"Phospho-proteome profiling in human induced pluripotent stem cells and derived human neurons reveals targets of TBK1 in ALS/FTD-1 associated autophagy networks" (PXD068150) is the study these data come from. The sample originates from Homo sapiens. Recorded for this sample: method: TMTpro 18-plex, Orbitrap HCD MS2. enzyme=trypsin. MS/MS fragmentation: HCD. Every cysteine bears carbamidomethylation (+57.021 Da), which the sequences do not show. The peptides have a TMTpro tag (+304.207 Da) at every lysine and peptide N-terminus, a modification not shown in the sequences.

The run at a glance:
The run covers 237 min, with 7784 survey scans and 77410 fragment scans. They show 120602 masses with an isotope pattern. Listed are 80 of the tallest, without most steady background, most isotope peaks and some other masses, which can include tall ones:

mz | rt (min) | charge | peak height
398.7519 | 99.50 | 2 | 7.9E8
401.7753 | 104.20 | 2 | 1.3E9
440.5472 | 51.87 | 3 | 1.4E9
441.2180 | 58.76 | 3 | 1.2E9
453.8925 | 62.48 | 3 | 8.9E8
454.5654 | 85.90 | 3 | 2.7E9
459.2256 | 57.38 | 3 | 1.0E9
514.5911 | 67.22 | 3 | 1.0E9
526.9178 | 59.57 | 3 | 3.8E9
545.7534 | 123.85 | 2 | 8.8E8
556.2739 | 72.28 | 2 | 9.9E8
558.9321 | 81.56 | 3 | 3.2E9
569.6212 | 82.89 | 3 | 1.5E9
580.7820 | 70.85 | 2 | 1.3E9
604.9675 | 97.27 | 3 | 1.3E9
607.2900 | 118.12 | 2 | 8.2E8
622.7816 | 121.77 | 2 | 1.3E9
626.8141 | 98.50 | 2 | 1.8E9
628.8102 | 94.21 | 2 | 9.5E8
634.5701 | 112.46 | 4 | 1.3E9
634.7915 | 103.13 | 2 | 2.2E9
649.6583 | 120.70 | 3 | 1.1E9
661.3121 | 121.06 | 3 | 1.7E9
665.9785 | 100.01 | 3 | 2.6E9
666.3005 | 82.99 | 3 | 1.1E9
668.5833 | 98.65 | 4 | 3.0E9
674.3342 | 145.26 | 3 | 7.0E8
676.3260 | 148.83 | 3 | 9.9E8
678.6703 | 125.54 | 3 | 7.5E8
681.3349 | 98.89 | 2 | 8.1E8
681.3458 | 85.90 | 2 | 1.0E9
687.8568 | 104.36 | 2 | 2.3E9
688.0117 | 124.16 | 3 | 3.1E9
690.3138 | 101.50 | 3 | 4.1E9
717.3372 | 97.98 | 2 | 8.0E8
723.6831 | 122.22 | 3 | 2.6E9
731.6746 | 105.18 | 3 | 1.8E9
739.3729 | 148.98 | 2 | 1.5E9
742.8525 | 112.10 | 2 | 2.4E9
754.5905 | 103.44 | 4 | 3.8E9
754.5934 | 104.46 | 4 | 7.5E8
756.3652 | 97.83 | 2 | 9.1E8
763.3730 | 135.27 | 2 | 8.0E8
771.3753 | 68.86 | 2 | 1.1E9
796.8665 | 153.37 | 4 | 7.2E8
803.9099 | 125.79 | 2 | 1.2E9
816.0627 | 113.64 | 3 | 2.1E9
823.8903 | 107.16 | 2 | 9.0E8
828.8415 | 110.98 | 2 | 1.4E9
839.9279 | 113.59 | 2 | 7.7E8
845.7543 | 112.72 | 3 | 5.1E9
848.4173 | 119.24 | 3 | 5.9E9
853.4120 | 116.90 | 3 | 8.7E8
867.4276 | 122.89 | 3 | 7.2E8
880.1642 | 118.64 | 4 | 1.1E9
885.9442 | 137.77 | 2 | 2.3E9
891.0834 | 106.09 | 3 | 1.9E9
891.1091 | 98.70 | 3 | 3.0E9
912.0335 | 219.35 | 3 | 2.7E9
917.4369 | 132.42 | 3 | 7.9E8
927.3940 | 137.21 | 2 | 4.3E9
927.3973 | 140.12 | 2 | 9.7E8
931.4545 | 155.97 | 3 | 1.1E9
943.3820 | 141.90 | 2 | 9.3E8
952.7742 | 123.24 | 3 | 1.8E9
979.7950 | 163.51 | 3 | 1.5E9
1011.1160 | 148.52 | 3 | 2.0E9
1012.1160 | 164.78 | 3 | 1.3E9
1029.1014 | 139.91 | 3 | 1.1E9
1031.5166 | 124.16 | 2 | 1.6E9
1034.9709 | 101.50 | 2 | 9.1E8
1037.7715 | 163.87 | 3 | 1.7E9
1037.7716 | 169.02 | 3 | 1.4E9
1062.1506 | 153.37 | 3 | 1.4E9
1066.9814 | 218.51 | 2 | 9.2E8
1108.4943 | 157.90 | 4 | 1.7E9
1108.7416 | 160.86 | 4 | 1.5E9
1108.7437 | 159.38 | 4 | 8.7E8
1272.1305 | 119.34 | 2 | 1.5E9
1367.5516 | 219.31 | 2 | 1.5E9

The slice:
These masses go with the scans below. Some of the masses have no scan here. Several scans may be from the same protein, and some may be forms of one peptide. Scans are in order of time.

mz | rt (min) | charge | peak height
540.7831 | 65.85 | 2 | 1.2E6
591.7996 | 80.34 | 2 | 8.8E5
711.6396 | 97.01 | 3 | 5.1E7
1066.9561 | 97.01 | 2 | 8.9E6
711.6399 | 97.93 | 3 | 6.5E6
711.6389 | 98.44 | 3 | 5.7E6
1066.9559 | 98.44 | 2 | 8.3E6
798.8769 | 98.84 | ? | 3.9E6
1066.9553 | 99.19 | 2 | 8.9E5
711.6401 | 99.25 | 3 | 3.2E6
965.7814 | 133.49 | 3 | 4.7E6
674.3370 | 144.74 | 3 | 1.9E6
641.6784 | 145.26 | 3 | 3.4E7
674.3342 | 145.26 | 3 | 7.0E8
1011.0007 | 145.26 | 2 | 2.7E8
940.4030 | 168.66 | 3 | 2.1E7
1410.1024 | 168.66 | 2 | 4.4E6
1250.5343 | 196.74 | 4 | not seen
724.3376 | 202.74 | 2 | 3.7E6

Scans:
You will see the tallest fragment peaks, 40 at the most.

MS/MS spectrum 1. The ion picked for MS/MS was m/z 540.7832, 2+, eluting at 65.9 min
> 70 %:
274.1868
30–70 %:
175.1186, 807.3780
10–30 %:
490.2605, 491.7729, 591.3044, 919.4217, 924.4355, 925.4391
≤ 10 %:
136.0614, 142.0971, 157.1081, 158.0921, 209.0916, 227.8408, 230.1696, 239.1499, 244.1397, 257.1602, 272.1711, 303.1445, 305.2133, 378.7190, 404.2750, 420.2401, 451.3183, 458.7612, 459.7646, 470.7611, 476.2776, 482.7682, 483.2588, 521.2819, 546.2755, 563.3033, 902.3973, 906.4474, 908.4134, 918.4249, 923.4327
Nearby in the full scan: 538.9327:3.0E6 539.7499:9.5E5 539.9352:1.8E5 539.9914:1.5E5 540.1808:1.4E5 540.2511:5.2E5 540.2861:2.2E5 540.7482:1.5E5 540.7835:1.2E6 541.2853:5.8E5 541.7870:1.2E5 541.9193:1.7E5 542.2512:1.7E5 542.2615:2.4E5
Candidates, best first:
1) GNDTDVR (confidence 95%)
From: Rho-associated protein kinase 2 (ROCK2, O75116)
Fragment assignments:
* 274.19 = y2
* 175.12 = y1
* 807.38 = b5
* 591.30 = b3
* 490.26 = y4
* 158.09 = y1-17
* 257.16 = y2-17
* 305.21 = whole tag
* 303.14 = y5^2+
* 157.11 = y1-18
* 476.28 = b2
* 906.45 = b6

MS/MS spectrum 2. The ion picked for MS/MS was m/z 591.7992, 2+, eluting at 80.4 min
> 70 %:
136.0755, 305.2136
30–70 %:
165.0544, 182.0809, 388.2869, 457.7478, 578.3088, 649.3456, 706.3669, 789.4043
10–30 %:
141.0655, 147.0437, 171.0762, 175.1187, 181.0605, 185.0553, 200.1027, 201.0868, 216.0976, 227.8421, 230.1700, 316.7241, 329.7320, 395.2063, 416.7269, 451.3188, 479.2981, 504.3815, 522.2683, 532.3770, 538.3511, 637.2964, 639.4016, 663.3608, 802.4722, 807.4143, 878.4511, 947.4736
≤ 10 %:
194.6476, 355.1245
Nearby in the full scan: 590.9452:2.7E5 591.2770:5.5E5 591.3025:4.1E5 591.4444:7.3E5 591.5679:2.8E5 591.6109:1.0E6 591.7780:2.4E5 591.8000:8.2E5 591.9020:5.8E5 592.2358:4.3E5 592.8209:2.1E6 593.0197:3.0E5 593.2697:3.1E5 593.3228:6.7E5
Candidates, best first:
1) ASDAGTASQA (confidence 99%)
From: Death-inducer obliterator 1 (DIDO1, Q9BTC0)
Fragment assignments:
* 305.21 = whole tag
* 578.31 = b3
* 706.37 = b5
* 789.40 = b6-18
* 649.35 = b4
* 807.41 = b6
* 201.09 = y2-17
* 200.10 = y2-18
* 878.45 = b7
* 947.47 = b8-18

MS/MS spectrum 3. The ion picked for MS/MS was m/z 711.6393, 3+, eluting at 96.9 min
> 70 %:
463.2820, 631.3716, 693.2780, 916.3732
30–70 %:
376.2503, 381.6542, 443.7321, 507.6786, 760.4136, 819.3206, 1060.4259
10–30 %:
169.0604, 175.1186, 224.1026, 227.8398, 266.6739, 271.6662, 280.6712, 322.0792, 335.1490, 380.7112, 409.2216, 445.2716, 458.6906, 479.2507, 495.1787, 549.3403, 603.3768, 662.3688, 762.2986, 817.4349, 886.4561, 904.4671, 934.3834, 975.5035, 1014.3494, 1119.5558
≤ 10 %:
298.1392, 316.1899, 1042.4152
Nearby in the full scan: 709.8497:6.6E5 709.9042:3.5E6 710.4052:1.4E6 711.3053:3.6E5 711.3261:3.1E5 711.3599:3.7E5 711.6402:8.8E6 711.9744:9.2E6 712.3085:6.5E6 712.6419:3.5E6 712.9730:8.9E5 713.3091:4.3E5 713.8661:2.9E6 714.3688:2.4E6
Candidates, best first:
1) ASPAEGSAGSPGS[Phospho]PTCCR (confidence 99%)
From: Killer cell lectin-like receptor subfamily G member 2 (KLRG2, A4D1S0)
Fragment assignments:
* 631.37 = b4
* 693.28 = y5
* 463.28 = b2
* 916.37 = y8-98
* 1060.43 = y10-98
* 381.65 = y6-98^2+
* 507.68 = y8^2+
* 760.41 = b5
* 819.32 = y7-98
* 376.25 = b1
* 445.27 = b2-18
* 1014.35 = y8
* 817.43 = b6
* 603.38 = a4
* 458.69 = y8-98^2+
* 886.46 = b7-18
* 495.18 = y3
* 904.47 = b7
* 762.30 = y6-98
* 1119.56 = b10
* 322.08 = internal-PGS[Phospho]
* 975.50 = b8
* 335.15 = y2
* 175.12 = y1
* 298.14 = internal-PAE

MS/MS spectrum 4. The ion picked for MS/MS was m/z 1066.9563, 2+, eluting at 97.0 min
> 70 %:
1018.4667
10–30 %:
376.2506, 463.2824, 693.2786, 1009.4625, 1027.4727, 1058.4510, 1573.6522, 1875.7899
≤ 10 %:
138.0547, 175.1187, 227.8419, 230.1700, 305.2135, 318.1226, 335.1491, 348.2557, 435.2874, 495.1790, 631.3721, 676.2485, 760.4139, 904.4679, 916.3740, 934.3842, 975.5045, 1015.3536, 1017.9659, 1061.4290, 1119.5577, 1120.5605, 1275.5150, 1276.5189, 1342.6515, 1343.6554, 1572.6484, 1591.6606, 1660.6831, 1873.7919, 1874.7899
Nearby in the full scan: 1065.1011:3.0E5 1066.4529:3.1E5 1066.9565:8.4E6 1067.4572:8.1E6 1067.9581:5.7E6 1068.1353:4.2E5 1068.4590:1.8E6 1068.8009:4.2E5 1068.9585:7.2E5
The same neutral mass as scan 3, at another charge and at about the same time. Recurring here: that scan's b5, b7, b8, b10, y1, y2, y3 and y5.
Candidates, best first:
1) ASPAEGSAGSPGS[Phospho]PTCCR (confidence 90%)
2) ASPAEGSAGS[Phospho]PGSPTCCR (confidence 10%)
From: Killer cell lectin-like receptor subfamily G member 2 (KLRG2, A4D1S0)
Fragment assignments under the best match:
* 693.28 = y5
* 376.25 = b1
* 463.28 = b2
* 1058.45 = parent-17^2+
* 1343.66 = b13-98 M+1
* 916.37 = y8-98
* 1120.56 = b10 M+1
* 1119.56 = b10
* 348.26 = a1
* 175.12 = y1
* 760.41 = b5
* 305.21 = whole tag
* 1342.65 = b13-98
* 335.15 = y2
* 1275.52 = y13-98
* 631.37 = b4
* 495.18 = y3
* 1017.97 = parent-98^2+
* 676.25 = y5-17
* 435.29 = a2
* 904.47 = b7
* 1572.65 = y16-98
* 975.50 = b8
* 318.12 = y2-17

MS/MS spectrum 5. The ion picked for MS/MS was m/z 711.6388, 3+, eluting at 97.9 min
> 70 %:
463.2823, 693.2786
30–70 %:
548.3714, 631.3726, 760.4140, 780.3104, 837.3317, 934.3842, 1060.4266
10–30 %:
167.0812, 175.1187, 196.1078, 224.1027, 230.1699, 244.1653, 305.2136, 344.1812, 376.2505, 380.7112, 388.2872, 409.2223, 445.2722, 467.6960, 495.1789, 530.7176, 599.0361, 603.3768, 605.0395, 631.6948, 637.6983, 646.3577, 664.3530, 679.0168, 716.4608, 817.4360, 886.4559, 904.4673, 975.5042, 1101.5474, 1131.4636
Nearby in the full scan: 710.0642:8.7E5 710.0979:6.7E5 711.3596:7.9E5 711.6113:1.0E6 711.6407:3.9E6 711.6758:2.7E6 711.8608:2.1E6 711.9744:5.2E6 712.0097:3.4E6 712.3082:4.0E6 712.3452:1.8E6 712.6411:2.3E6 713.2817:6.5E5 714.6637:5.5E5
The same precursor as scan 3. A modification may sit on another residue here, which would move the fragments between the two sites. Recurring here: scan 3's b4, b5, b6, b7, b8, y1, y3 and y5.
Candidates, best first:
1) ASPAEGSAGS[Phospho]PGSPTCCR (confidence 99%)
From: Killer cell lectin-like receptor subfamily G member 2 (KLRG2, A4D1S0)
Fragment assignments:
* 693.28 = y5
* 463.28 = b2
* 631.37 = b4
* 1060.43 = y10-98
* 837.33 = y7
* 934.38 = y8
* 780.31 = y6
* 760.41 = b5
* 376.25 = b1
* 305.21 = whole tag
* 530.72 = y10-98^2+
* 817.44 = b6
* 904.47 = b7
* 445.27 = b2-18
* 975.50 = b8
* 1101.55 = b10-98
* 1131.46 = y11-98
* 603.38 = a4
* 467.70 = y8^2+
* 886.46 = b7-18
* 175.12 = y1
* 495.18 = y3

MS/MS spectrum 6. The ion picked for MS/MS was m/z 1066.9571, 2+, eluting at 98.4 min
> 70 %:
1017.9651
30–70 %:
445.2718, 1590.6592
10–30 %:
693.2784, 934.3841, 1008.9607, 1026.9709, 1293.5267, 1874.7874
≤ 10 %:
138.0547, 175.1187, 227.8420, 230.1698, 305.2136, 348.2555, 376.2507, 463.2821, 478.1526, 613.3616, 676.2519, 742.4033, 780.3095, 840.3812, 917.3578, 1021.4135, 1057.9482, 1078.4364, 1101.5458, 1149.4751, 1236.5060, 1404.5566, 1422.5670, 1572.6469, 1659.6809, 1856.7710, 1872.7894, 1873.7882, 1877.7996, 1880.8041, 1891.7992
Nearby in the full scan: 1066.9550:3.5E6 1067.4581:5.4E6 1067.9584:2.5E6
The same precursor as scan 4. A modification may sit on another residue here, which would move the fragments between the two sites. The peaks in common include that scan's b1, y1 and y5.
Candidates, best first:
1) AS[Phospho]PAEGSAGSPGSPTCCR (confidence 99%)
From: Killer cell lectin-like receptor subfamily G member 2 (KLRG2, A4D1S0)
Fragment assignments:
* 1017.97 = parent-98^2+
* 1590.66 = y16
* 445.27 = b2-98
* 934.38 = y8
* 1293.53 = y13
* 693.28 = y5
* 376.25 = b1
* 1078.44 = y10
* 676.25 = y5-17
* 1057.95 = parent-18^2+
* 917.36 = y8-17
* 1659.68 = y17-98
* 1422.57 = y14
* 1101.55 = b10-98
* 742.40 = b5-98
* 305.21 = whole tag
* 1149.48 = y11
* 175.12 = y1
* 1236.51 = y12
* 1572.65 = y16-18
* 348.26 = a1
* 478.15 = y3-17
* 840.38 = b5
* 613.36 = b4-98
* 1021.41 = y9
* 780.31 = y6
* 1404.56 = y14-18

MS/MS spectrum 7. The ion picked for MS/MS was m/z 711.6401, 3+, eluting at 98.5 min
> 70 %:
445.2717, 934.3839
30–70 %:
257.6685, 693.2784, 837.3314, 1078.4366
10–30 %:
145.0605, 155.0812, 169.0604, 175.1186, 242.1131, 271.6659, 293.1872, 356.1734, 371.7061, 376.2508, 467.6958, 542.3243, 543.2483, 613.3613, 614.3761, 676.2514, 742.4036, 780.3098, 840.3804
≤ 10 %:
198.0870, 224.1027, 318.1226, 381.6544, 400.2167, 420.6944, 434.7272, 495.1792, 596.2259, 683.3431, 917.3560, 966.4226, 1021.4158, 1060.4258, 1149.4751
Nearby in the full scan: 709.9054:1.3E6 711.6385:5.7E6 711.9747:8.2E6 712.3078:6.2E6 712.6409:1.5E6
The same neutral mass as scan 4, at another charge. A modification may sit on another residue here, which would move the fragments between the two sites. Recurring here: that scan's b1, y1, y3 and y5.
Candidates, best first:
1) AS[Phospho]PAEGSAGSPGSPTCCR (confidence 99%)
From: Killer cell lectin-like receptor subfamily G member 2 (KLRG2, A4D1S0)
Fragment assignments:
* 934.38 = y8
* 445.27 = b2-98
* 693.28 = y5
* 837.33 = y7
* 1078.44 = y10
* 613.36 = b4-98
* 155.08 = internal-PG
* 840.38 = b5
* 467.70 = y8^2+
* 242.11 = internal-GSP
* 543.25 = b2
* 780.31 = y6
* 742.40 = b5-98
* 542.32 = b3-98
* 376.25 = b1
* 676.25 = y5-17
* 175.12 = y1
* 145.06 = internal-GS
* 596.23 = y4
* 1021.42 = y9
* 224.10 = internal-GSP-18
* 917.36 = y8-17
* 381.65 = y6-18^2+
* 1149.48 = y11
* 966.42 = b7-18
* 495.18 = y3
* 1060.43 = y10-18
* 318.12 = y2-17

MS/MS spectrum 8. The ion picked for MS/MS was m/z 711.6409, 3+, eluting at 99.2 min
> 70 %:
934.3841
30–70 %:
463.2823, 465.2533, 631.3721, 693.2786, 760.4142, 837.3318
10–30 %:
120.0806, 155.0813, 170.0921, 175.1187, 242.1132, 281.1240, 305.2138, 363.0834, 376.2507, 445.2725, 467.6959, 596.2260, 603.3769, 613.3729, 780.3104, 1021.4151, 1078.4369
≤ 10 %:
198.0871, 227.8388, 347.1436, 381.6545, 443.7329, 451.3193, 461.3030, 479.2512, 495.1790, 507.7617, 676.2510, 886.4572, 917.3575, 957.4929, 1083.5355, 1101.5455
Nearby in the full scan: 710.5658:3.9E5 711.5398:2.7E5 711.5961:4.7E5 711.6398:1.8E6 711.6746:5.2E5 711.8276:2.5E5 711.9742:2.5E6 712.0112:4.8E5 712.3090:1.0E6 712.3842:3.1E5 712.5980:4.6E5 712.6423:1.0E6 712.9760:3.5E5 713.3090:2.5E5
Same neutral mass as scan 6, in a different charge state. A modification may sit on another residue here, which would move the fragments between the two sites. Recurring here: that scan's b1, y1, y5, y6, y8, y9 and y10.
Candidates, best first:
1) ASPAEGS[Phospho]AGSPGSPTCCR (confidence 99%)
From: Killer cell lectin-like receptor subfamily G member 2 (KLRG2, A4D1S0)
Fragment assignments:
* 934.38 = y8
* 693.28 = y5
* 631.37 = b4
* 463.28 = b2
* 837.33 = y7
* 760.41 = b5
* 467.70 = y8^2+
* 1078.44 = y10
* 376.25 = b1
* 780.31 = y6
* 155.08 = internal-PG
* 175.12 = y1
* 242.11 = internal-GSP
* 445.27 = b2-18
* 596.23 = y4
* 1021.42 = y9
* 305.21 = whole tag
* 603.38 = a4
* 381.65 = y6-18^2+
* 1101.55 = b10-98
* 676.25 = y5-17
* 886.46 = b7-98
* 495.18 = y3
* 957.49 = b8-98
* 917.36 = y8-17
* 347.14 = y5^2+

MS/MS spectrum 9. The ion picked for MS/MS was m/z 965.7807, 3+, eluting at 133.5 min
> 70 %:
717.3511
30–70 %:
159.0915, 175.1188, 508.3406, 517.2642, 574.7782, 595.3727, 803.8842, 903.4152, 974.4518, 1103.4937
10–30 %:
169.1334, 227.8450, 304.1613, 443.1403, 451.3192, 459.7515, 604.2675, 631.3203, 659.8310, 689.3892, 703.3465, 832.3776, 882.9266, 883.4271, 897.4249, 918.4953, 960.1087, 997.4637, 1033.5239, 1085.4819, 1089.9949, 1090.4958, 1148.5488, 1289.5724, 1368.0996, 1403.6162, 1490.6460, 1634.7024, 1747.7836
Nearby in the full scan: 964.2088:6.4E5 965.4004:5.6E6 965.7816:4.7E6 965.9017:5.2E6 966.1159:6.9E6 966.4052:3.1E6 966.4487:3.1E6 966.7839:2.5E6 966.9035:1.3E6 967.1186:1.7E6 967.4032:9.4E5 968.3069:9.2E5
Candidates, best first:
1) RSASPDDDLGSSNWEAADLGNEER (confidence 99%)
From: Small acidic protein (SMAP, O00193)
Fragment assignments:
* 717.35 = y6
* 974.45 = y9
* 574.78 = b8^2+
* 1103.49 = y10
* 159.09 = imm W
* 175.12 = y1
* 903.42 = y8
* 517.26 = b7^2+
* 803.88 = b13^2+
* 832.38 = y7
* 1148.55 = b8
* 304.16 = y2
* 604.27 = y5
* 1289.57 = y11
* 459.75 = b6^2+
* 960.11 = parent-17^3+
* 1090.50 = b18^2+ M+1
* 659.83 = b10^2+
* 689.39 = b4-17
* 918.50 = b6
* 703.35 = b11^2+
* 1033.52 = b7
* 1747.78 = y16
* 1490.65 = y13
* 631.32 = b9^2+
* 1085.48 = y10-18
* 1403.62 = y12
* 1634.70 = y15
* 1089.99 = b18^2+
* 443.14 = internal-PDDD

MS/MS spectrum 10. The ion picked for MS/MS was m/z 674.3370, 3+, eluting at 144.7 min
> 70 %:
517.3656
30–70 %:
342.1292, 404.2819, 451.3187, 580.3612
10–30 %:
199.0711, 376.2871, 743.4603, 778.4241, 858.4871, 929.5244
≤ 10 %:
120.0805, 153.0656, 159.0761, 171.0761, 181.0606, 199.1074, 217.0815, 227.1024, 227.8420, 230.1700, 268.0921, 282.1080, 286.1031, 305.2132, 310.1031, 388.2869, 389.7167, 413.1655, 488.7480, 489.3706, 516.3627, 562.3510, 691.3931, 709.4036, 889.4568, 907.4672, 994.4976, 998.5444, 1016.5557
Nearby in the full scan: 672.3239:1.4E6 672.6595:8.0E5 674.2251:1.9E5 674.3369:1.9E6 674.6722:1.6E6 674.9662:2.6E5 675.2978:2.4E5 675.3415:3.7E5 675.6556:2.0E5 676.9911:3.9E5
Candidates, best first:
1) VIPEDASES[Phospho]EEK (confidence 99%)
From: Activity-dependent neuroprotector homeobox protein (ADNP, Q9H2P0)
Fragment assignments:
* 517.37 = b2
* 404.28 = b1
* 451.32 = y1
* 342.13 = internal-PED
* 580.36 = y2
* 858.49 = b5
* 376.29 = a1
* 929.52 = b6
* 743.46 = b4
* 778.42 = y4-98
* 199.07 = internal-SE-18
* 305.21 = whole tag
* 562.35 = y2-18
* 227.10 = internal-PE
* 907.47 = y5-98
* 709.40 = y3
* 199.11 = internal-PE-28
* 994.50 = y6-98
* 389.72 = y4-98^2+
* 1016.56 = b7
* 489.37 = a2
* 413.17 = internal-PEDA
* 691.39 = y3-18
* 998.54 = b7-18
* 159.08 = internal-AS
* 217.08 = internal-SE

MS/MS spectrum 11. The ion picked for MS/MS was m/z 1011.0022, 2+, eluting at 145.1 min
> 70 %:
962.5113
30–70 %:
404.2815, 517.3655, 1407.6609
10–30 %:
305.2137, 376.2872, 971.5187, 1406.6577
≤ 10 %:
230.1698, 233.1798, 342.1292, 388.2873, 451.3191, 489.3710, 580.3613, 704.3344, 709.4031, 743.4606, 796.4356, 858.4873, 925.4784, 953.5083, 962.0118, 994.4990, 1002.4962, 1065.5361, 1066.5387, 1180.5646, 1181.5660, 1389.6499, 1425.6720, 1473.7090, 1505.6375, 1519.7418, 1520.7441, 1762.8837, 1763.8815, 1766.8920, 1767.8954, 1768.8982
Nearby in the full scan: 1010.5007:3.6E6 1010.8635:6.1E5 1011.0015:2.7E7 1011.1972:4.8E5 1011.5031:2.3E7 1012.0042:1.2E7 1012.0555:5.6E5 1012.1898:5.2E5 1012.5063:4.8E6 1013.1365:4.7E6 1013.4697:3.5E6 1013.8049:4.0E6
Same neutral mass as scan 10, at another charge and at about the same time. A modification may sit on another residue here, which would move the fragments between the two sites. Recurring here: scan 10's b1, b2, b4, b5, y1, y2 and y3.
Candidates, best first:
1) VIPEDAS[Phospho]ESEEK (confidence 99%)
From: Activity-dependent neuroprotector homeobox protein (ADNP, Q9H2P0)
Fragment assignments:
* 404.28 = b1
* 517.37 = b2
* 376.29 = a1
* 1406.66 = y10-98
* 305.21 = whole tag
* 1066.54 = y7-98 M+1
* 451.32 = y1
* 1065.54 = y7-98
* 858.49 = b5
* 796.44 = y4
* 580.36 = y2
* 489.37 = a2
* 1002.50 = parent-17^2+
* 1181.57 = y8-98 M+1
* 962.01 = parent-98^2+
* 709.40 = y3
* 994.50 = y6-98
* 925.48 = y5
* 342.13 = internal-PED
* 1519.74 = y11-98
* 1180.56 = y8-98
* 743.46 = b4

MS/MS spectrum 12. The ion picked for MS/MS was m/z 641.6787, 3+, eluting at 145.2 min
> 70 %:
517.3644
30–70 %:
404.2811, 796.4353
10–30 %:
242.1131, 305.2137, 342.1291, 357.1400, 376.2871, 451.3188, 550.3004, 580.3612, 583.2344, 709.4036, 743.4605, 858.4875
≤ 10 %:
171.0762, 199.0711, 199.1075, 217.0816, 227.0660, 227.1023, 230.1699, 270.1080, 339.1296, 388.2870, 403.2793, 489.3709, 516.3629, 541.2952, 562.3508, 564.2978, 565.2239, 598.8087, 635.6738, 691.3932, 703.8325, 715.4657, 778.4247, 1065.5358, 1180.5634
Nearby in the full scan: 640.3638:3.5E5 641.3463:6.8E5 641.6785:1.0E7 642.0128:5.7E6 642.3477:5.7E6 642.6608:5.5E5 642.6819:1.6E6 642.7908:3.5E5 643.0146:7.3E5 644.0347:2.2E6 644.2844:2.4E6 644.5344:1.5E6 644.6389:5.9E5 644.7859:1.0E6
Compared with scan 10, the neutral mass is about 97.97 Da lighter. The peaks in common include that scan's b1, b2, b4, b5, y1, y2 and y3.
Candidates, best first:
1) VIPEDAS[Dehydrated]ESEEK (confidence 85%)
2) none of these (confidence 15%)
From: Activity-dependent neuroprotector homeobox protein (ADNP, Q9H2P0)
Fragment assignments:
* 517.36 = b2
* 404.28 = b1
* 796.44 = y4
* 451.32 = y1
* 580.36 = y2
* 743.46 = b4
* 858.49 = b5
* 709.40 = y3
* 376.29 = a1
* 342.13 = internal-PED
* 305.21 = whole tag
* 357.14 = internal-AS[Dehydrated]ES
* 199.07 = internal-S[Dehydrated]E
* 489.37 = a2
* 227.10 = internal-PE
* 199.11 = internal-PE-28
* 562.35 = y2-18
* 691.39 = y3-18
* 171.08 = internal-S[Dehydrated]E-28
* 778.42 = y4-18
* 635.67 = parent-18^3+
* 715.47 = a4
* 1065.54 = y7
* 1180.56 = y8
* 703.83 = y10^2+
* 217.08 = internal-ES
* 270.11 = internal-AS[Dehydrated]E

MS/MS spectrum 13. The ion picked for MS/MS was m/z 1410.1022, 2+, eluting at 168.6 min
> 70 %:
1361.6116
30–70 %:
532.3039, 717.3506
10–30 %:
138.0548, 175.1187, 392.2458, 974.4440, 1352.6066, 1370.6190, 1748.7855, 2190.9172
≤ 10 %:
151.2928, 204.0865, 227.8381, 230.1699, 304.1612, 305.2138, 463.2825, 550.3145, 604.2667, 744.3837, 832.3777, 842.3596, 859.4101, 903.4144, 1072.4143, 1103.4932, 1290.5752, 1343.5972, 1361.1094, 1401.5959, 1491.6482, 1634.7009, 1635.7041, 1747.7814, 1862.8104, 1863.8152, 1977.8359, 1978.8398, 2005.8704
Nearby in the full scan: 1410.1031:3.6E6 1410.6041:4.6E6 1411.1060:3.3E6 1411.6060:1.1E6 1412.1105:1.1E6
Against scan 9, this peptide measures about 76.13 Da lighter. Recurring here: that scan's y5, y6, y7, y8, y9, y10, y15 and y16. Shifted by that mass: that scan's b6 to 842.36 (b5 here), b8 to 1072.41 (b7 here).
Candidates, best first:
1) SAS[Phospho]PDDDLGSSNWEAADLGNEER (confidence 99%)
From: Small acidic protein (SMAP, O00193)
Fragment assignments:
* 717.35 = y6
* 532.30 = b3-98
* 175.12 = y1
* 974.44 = y9
* 392.25 = b1
* 304.16 = y2
* 604.27 = y5
* 1747.78 = y16
* 859.41 = b6-98
* 463.28 = b2
* 832.38 = y7
* 1635.70 = y15 M+1
* 744.38 = b5-98
* 1401.60 = parent-17^2+
* 903.41 = y8
* 305.21 = whole tag
* 1634.70 = y15
* 1103.49 = y10
* 1862.81 = y17
* 1072.41 = b7
* 842.36 = b5
* 1361.11 = parent-98^2+
* 1977.84 = y18

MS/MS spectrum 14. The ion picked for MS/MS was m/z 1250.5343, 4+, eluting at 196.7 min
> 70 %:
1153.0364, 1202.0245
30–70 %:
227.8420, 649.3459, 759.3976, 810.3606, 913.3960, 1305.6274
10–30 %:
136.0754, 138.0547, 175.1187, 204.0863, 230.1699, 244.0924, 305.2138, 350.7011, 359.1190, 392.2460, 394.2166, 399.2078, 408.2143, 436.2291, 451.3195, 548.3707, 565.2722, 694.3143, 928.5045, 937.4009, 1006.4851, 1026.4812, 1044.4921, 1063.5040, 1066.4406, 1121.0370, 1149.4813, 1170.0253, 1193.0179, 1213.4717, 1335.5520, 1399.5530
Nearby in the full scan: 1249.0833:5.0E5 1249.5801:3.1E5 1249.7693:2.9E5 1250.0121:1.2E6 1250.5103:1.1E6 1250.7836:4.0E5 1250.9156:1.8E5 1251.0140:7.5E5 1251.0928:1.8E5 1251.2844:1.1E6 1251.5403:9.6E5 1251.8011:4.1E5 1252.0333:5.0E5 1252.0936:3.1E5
Candidates, best first:
1) SSTS[Phospho]PSIINEDVIINGHSHEDDNPFAEYM[Oxidation]WM[Oxidation]ENEEEFNR (confidence 60%)
2) SST[Phospho]SPSIINEDVIINGHSHEDDNPFAEYM[Oxidation]WM[Oxidation]ENEEEFNR (confidence 15%)
3) SS[Phospho]TSPSIINEDVIINGHSHEDDNPFAEYM[Oxidation]WM[Oxidation]ENEEEFNR (confidence 10%)
From: Polyadenylate-binding protein-interacting protein 2 (PAIP2, Q9BPZ3)
Fragment assignments under the best match:
* 649.35 = b4-98
* 913.40 = b6-18
* 1026.48 = b7-18
* 937.40 = y7
* 305.21 = whole tag
* 175.12 = y1
* 1066.44 = y8
* 359.12 = internal-NED
* 1399.55 = y10
* 136.08 = imm Y
* 1149.48 = y9-64
* 694.31 = y5
* 1044.49 = b7
* 565.27 = y4
* 436.23 = y3
* 1213.47 = y9
* 392.25 = b1
* 1335.55 = y10-64

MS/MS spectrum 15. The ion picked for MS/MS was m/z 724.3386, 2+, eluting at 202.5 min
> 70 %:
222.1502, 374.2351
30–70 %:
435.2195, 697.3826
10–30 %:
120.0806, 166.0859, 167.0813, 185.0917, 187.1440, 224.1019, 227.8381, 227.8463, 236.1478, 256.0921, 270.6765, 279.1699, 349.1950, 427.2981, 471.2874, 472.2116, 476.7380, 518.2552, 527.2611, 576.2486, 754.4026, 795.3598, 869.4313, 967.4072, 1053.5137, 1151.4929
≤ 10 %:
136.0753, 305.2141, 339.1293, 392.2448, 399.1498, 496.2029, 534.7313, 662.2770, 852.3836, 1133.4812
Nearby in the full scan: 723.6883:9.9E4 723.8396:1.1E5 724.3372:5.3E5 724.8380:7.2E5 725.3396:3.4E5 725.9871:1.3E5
Candidates, best first:
1) S[Phospho]PPEGDTTLF (confidence 99%)
From: Death-inducer obliterator 1 (DIDO1, Q9BTC0)
Fragment assignments:
* 697.38 = b4-98
* 795.36 = b4
* 869.43 = b6-98
* 471.29 = b2-98
* 120.08 = imm F
* 279.17 = y2
* 754.40 = b5-98
* 967.41 = b6
* 1151.49 = b8-18
* 472.21 = b1
* 166.09 = y1
* 496.20 = internal-PPEGD
* 399.15 = internal-PEGD
* 305.21 = whole tag
* 852.38 = b5

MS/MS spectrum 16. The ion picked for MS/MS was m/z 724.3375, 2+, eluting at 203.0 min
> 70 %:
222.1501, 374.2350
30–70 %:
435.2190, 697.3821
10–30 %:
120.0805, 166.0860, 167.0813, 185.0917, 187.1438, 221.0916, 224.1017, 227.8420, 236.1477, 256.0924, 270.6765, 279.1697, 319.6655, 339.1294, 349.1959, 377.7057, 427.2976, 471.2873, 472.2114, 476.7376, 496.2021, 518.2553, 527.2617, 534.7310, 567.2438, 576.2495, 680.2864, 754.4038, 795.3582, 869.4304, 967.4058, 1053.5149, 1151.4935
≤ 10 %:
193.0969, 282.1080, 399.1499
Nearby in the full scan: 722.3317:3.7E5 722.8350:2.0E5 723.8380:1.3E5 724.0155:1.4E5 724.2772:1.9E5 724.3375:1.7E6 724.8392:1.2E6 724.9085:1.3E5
Same precursor as scan 15. Shared peaks include scan 15's b1, b4, b6, y1 and y2.
Candidates, best first:
1) S[Phospho]PPEGDTTLF (confidence 99%)
From: Death-inducer obliterator 1 (DIDO1, Q9BTC0)
Fragment assignments:
* 697.38 = b4-98
* 471.29 = b2-98
* 795.36 = b4
* 869.43 = b6-98
* 120.08 = imm F
* 967.41 = b6
* 279.17 = y2
* 472.21 = b1
* 1151.49 = b8-18
* 166.09 = y1
* 754.40 = b5-98
* 496.20 = internal-PPEGD
* 399.15 = internal-PEGD

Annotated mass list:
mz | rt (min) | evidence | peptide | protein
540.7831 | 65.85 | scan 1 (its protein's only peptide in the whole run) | GNDTDVR | ROCK2 (rests on one peptide)
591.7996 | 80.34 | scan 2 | ASDAGTASQA | DIDO1
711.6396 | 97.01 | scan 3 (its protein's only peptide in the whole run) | ASPAEGSAGSPGS[Phospho]PTCCR | KLRG2 (rests on one peptide)
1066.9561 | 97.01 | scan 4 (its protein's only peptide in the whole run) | ASPAEGSAGSPGS[Phospho]PTCCR (site uncertain) | KLRG2 (rests on one peptide)
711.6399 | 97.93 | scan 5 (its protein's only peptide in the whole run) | ASPAEGSAGS[Phospho]PGSPTCCR | KLRG2 (rests on one peptide)
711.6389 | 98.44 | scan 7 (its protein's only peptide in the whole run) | AS[Phospho]PAEGSAGSPGSPTCCR | KLRG2 (rests on one peptide)
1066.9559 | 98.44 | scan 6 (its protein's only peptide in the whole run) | AS[Phospho]PAEGSAGSPGSPTCCR | KLRG2 (rests on one peptide)
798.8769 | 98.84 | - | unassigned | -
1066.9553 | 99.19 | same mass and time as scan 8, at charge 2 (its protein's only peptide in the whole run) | ASPAEGS[Phospho]AGSPGSPTCCR | KLRG2 (rests on one peptide)
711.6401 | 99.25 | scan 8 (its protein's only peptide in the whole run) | ASPAEGS[Phospho]AGSPGSPTCCR | KLRG2 (rests on one peptide)
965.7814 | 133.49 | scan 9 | RSASPDDDLGSSNWEAADLGNEER | SMAP
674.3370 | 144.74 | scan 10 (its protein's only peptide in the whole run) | VIPEDASES[Phospho]EEK | ADNP (rests on one peptide)
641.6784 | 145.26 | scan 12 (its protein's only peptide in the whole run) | VIPEDAS[Dehydrated]ESEEK | ADNP (rests on one peptide)
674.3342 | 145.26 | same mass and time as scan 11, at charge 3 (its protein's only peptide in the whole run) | VIPEDAS[Phospho]ESEEK | ADNP (rests on one peptide)
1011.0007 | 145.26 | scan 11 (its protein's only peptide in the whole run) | VIPEDAS[Phospho]ESEEK | ADNP (rests on one peptide)
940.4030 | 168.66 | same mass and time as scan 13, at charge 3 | SAS[Phospho]PDDDLGSSNWEAADLGNEER | SMAP
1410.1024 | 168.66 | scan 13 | SAS[Phospho]PDDDLGSSNWEAADLGNEER | SMAP
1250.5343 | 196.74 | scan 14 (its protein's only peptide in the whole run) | SSTS[Phospho]PSIINEDVIINGHSHEDDNPFAEYM[Oxidation]WM[Oxidation]ENEEEFNR (site uncertain) | PAIP2 (rests on one peptide)
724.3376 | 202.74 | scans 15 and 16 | S[Phospho]PPEGDTTLF | DIDO1

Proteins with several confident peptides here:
- Scans 2, 15 and 16: 2 peptides of Death-inducer obliterator 1 (DIDO1, Q9BTC0). These scans cover residues 1040-1049 and 2231-2240 of its 2240 residues.
- Scans 9 and 13: 2 peptides of Small acidic protein (SMAP, O00193). These scans cover residues 14-37 of its 183 residues.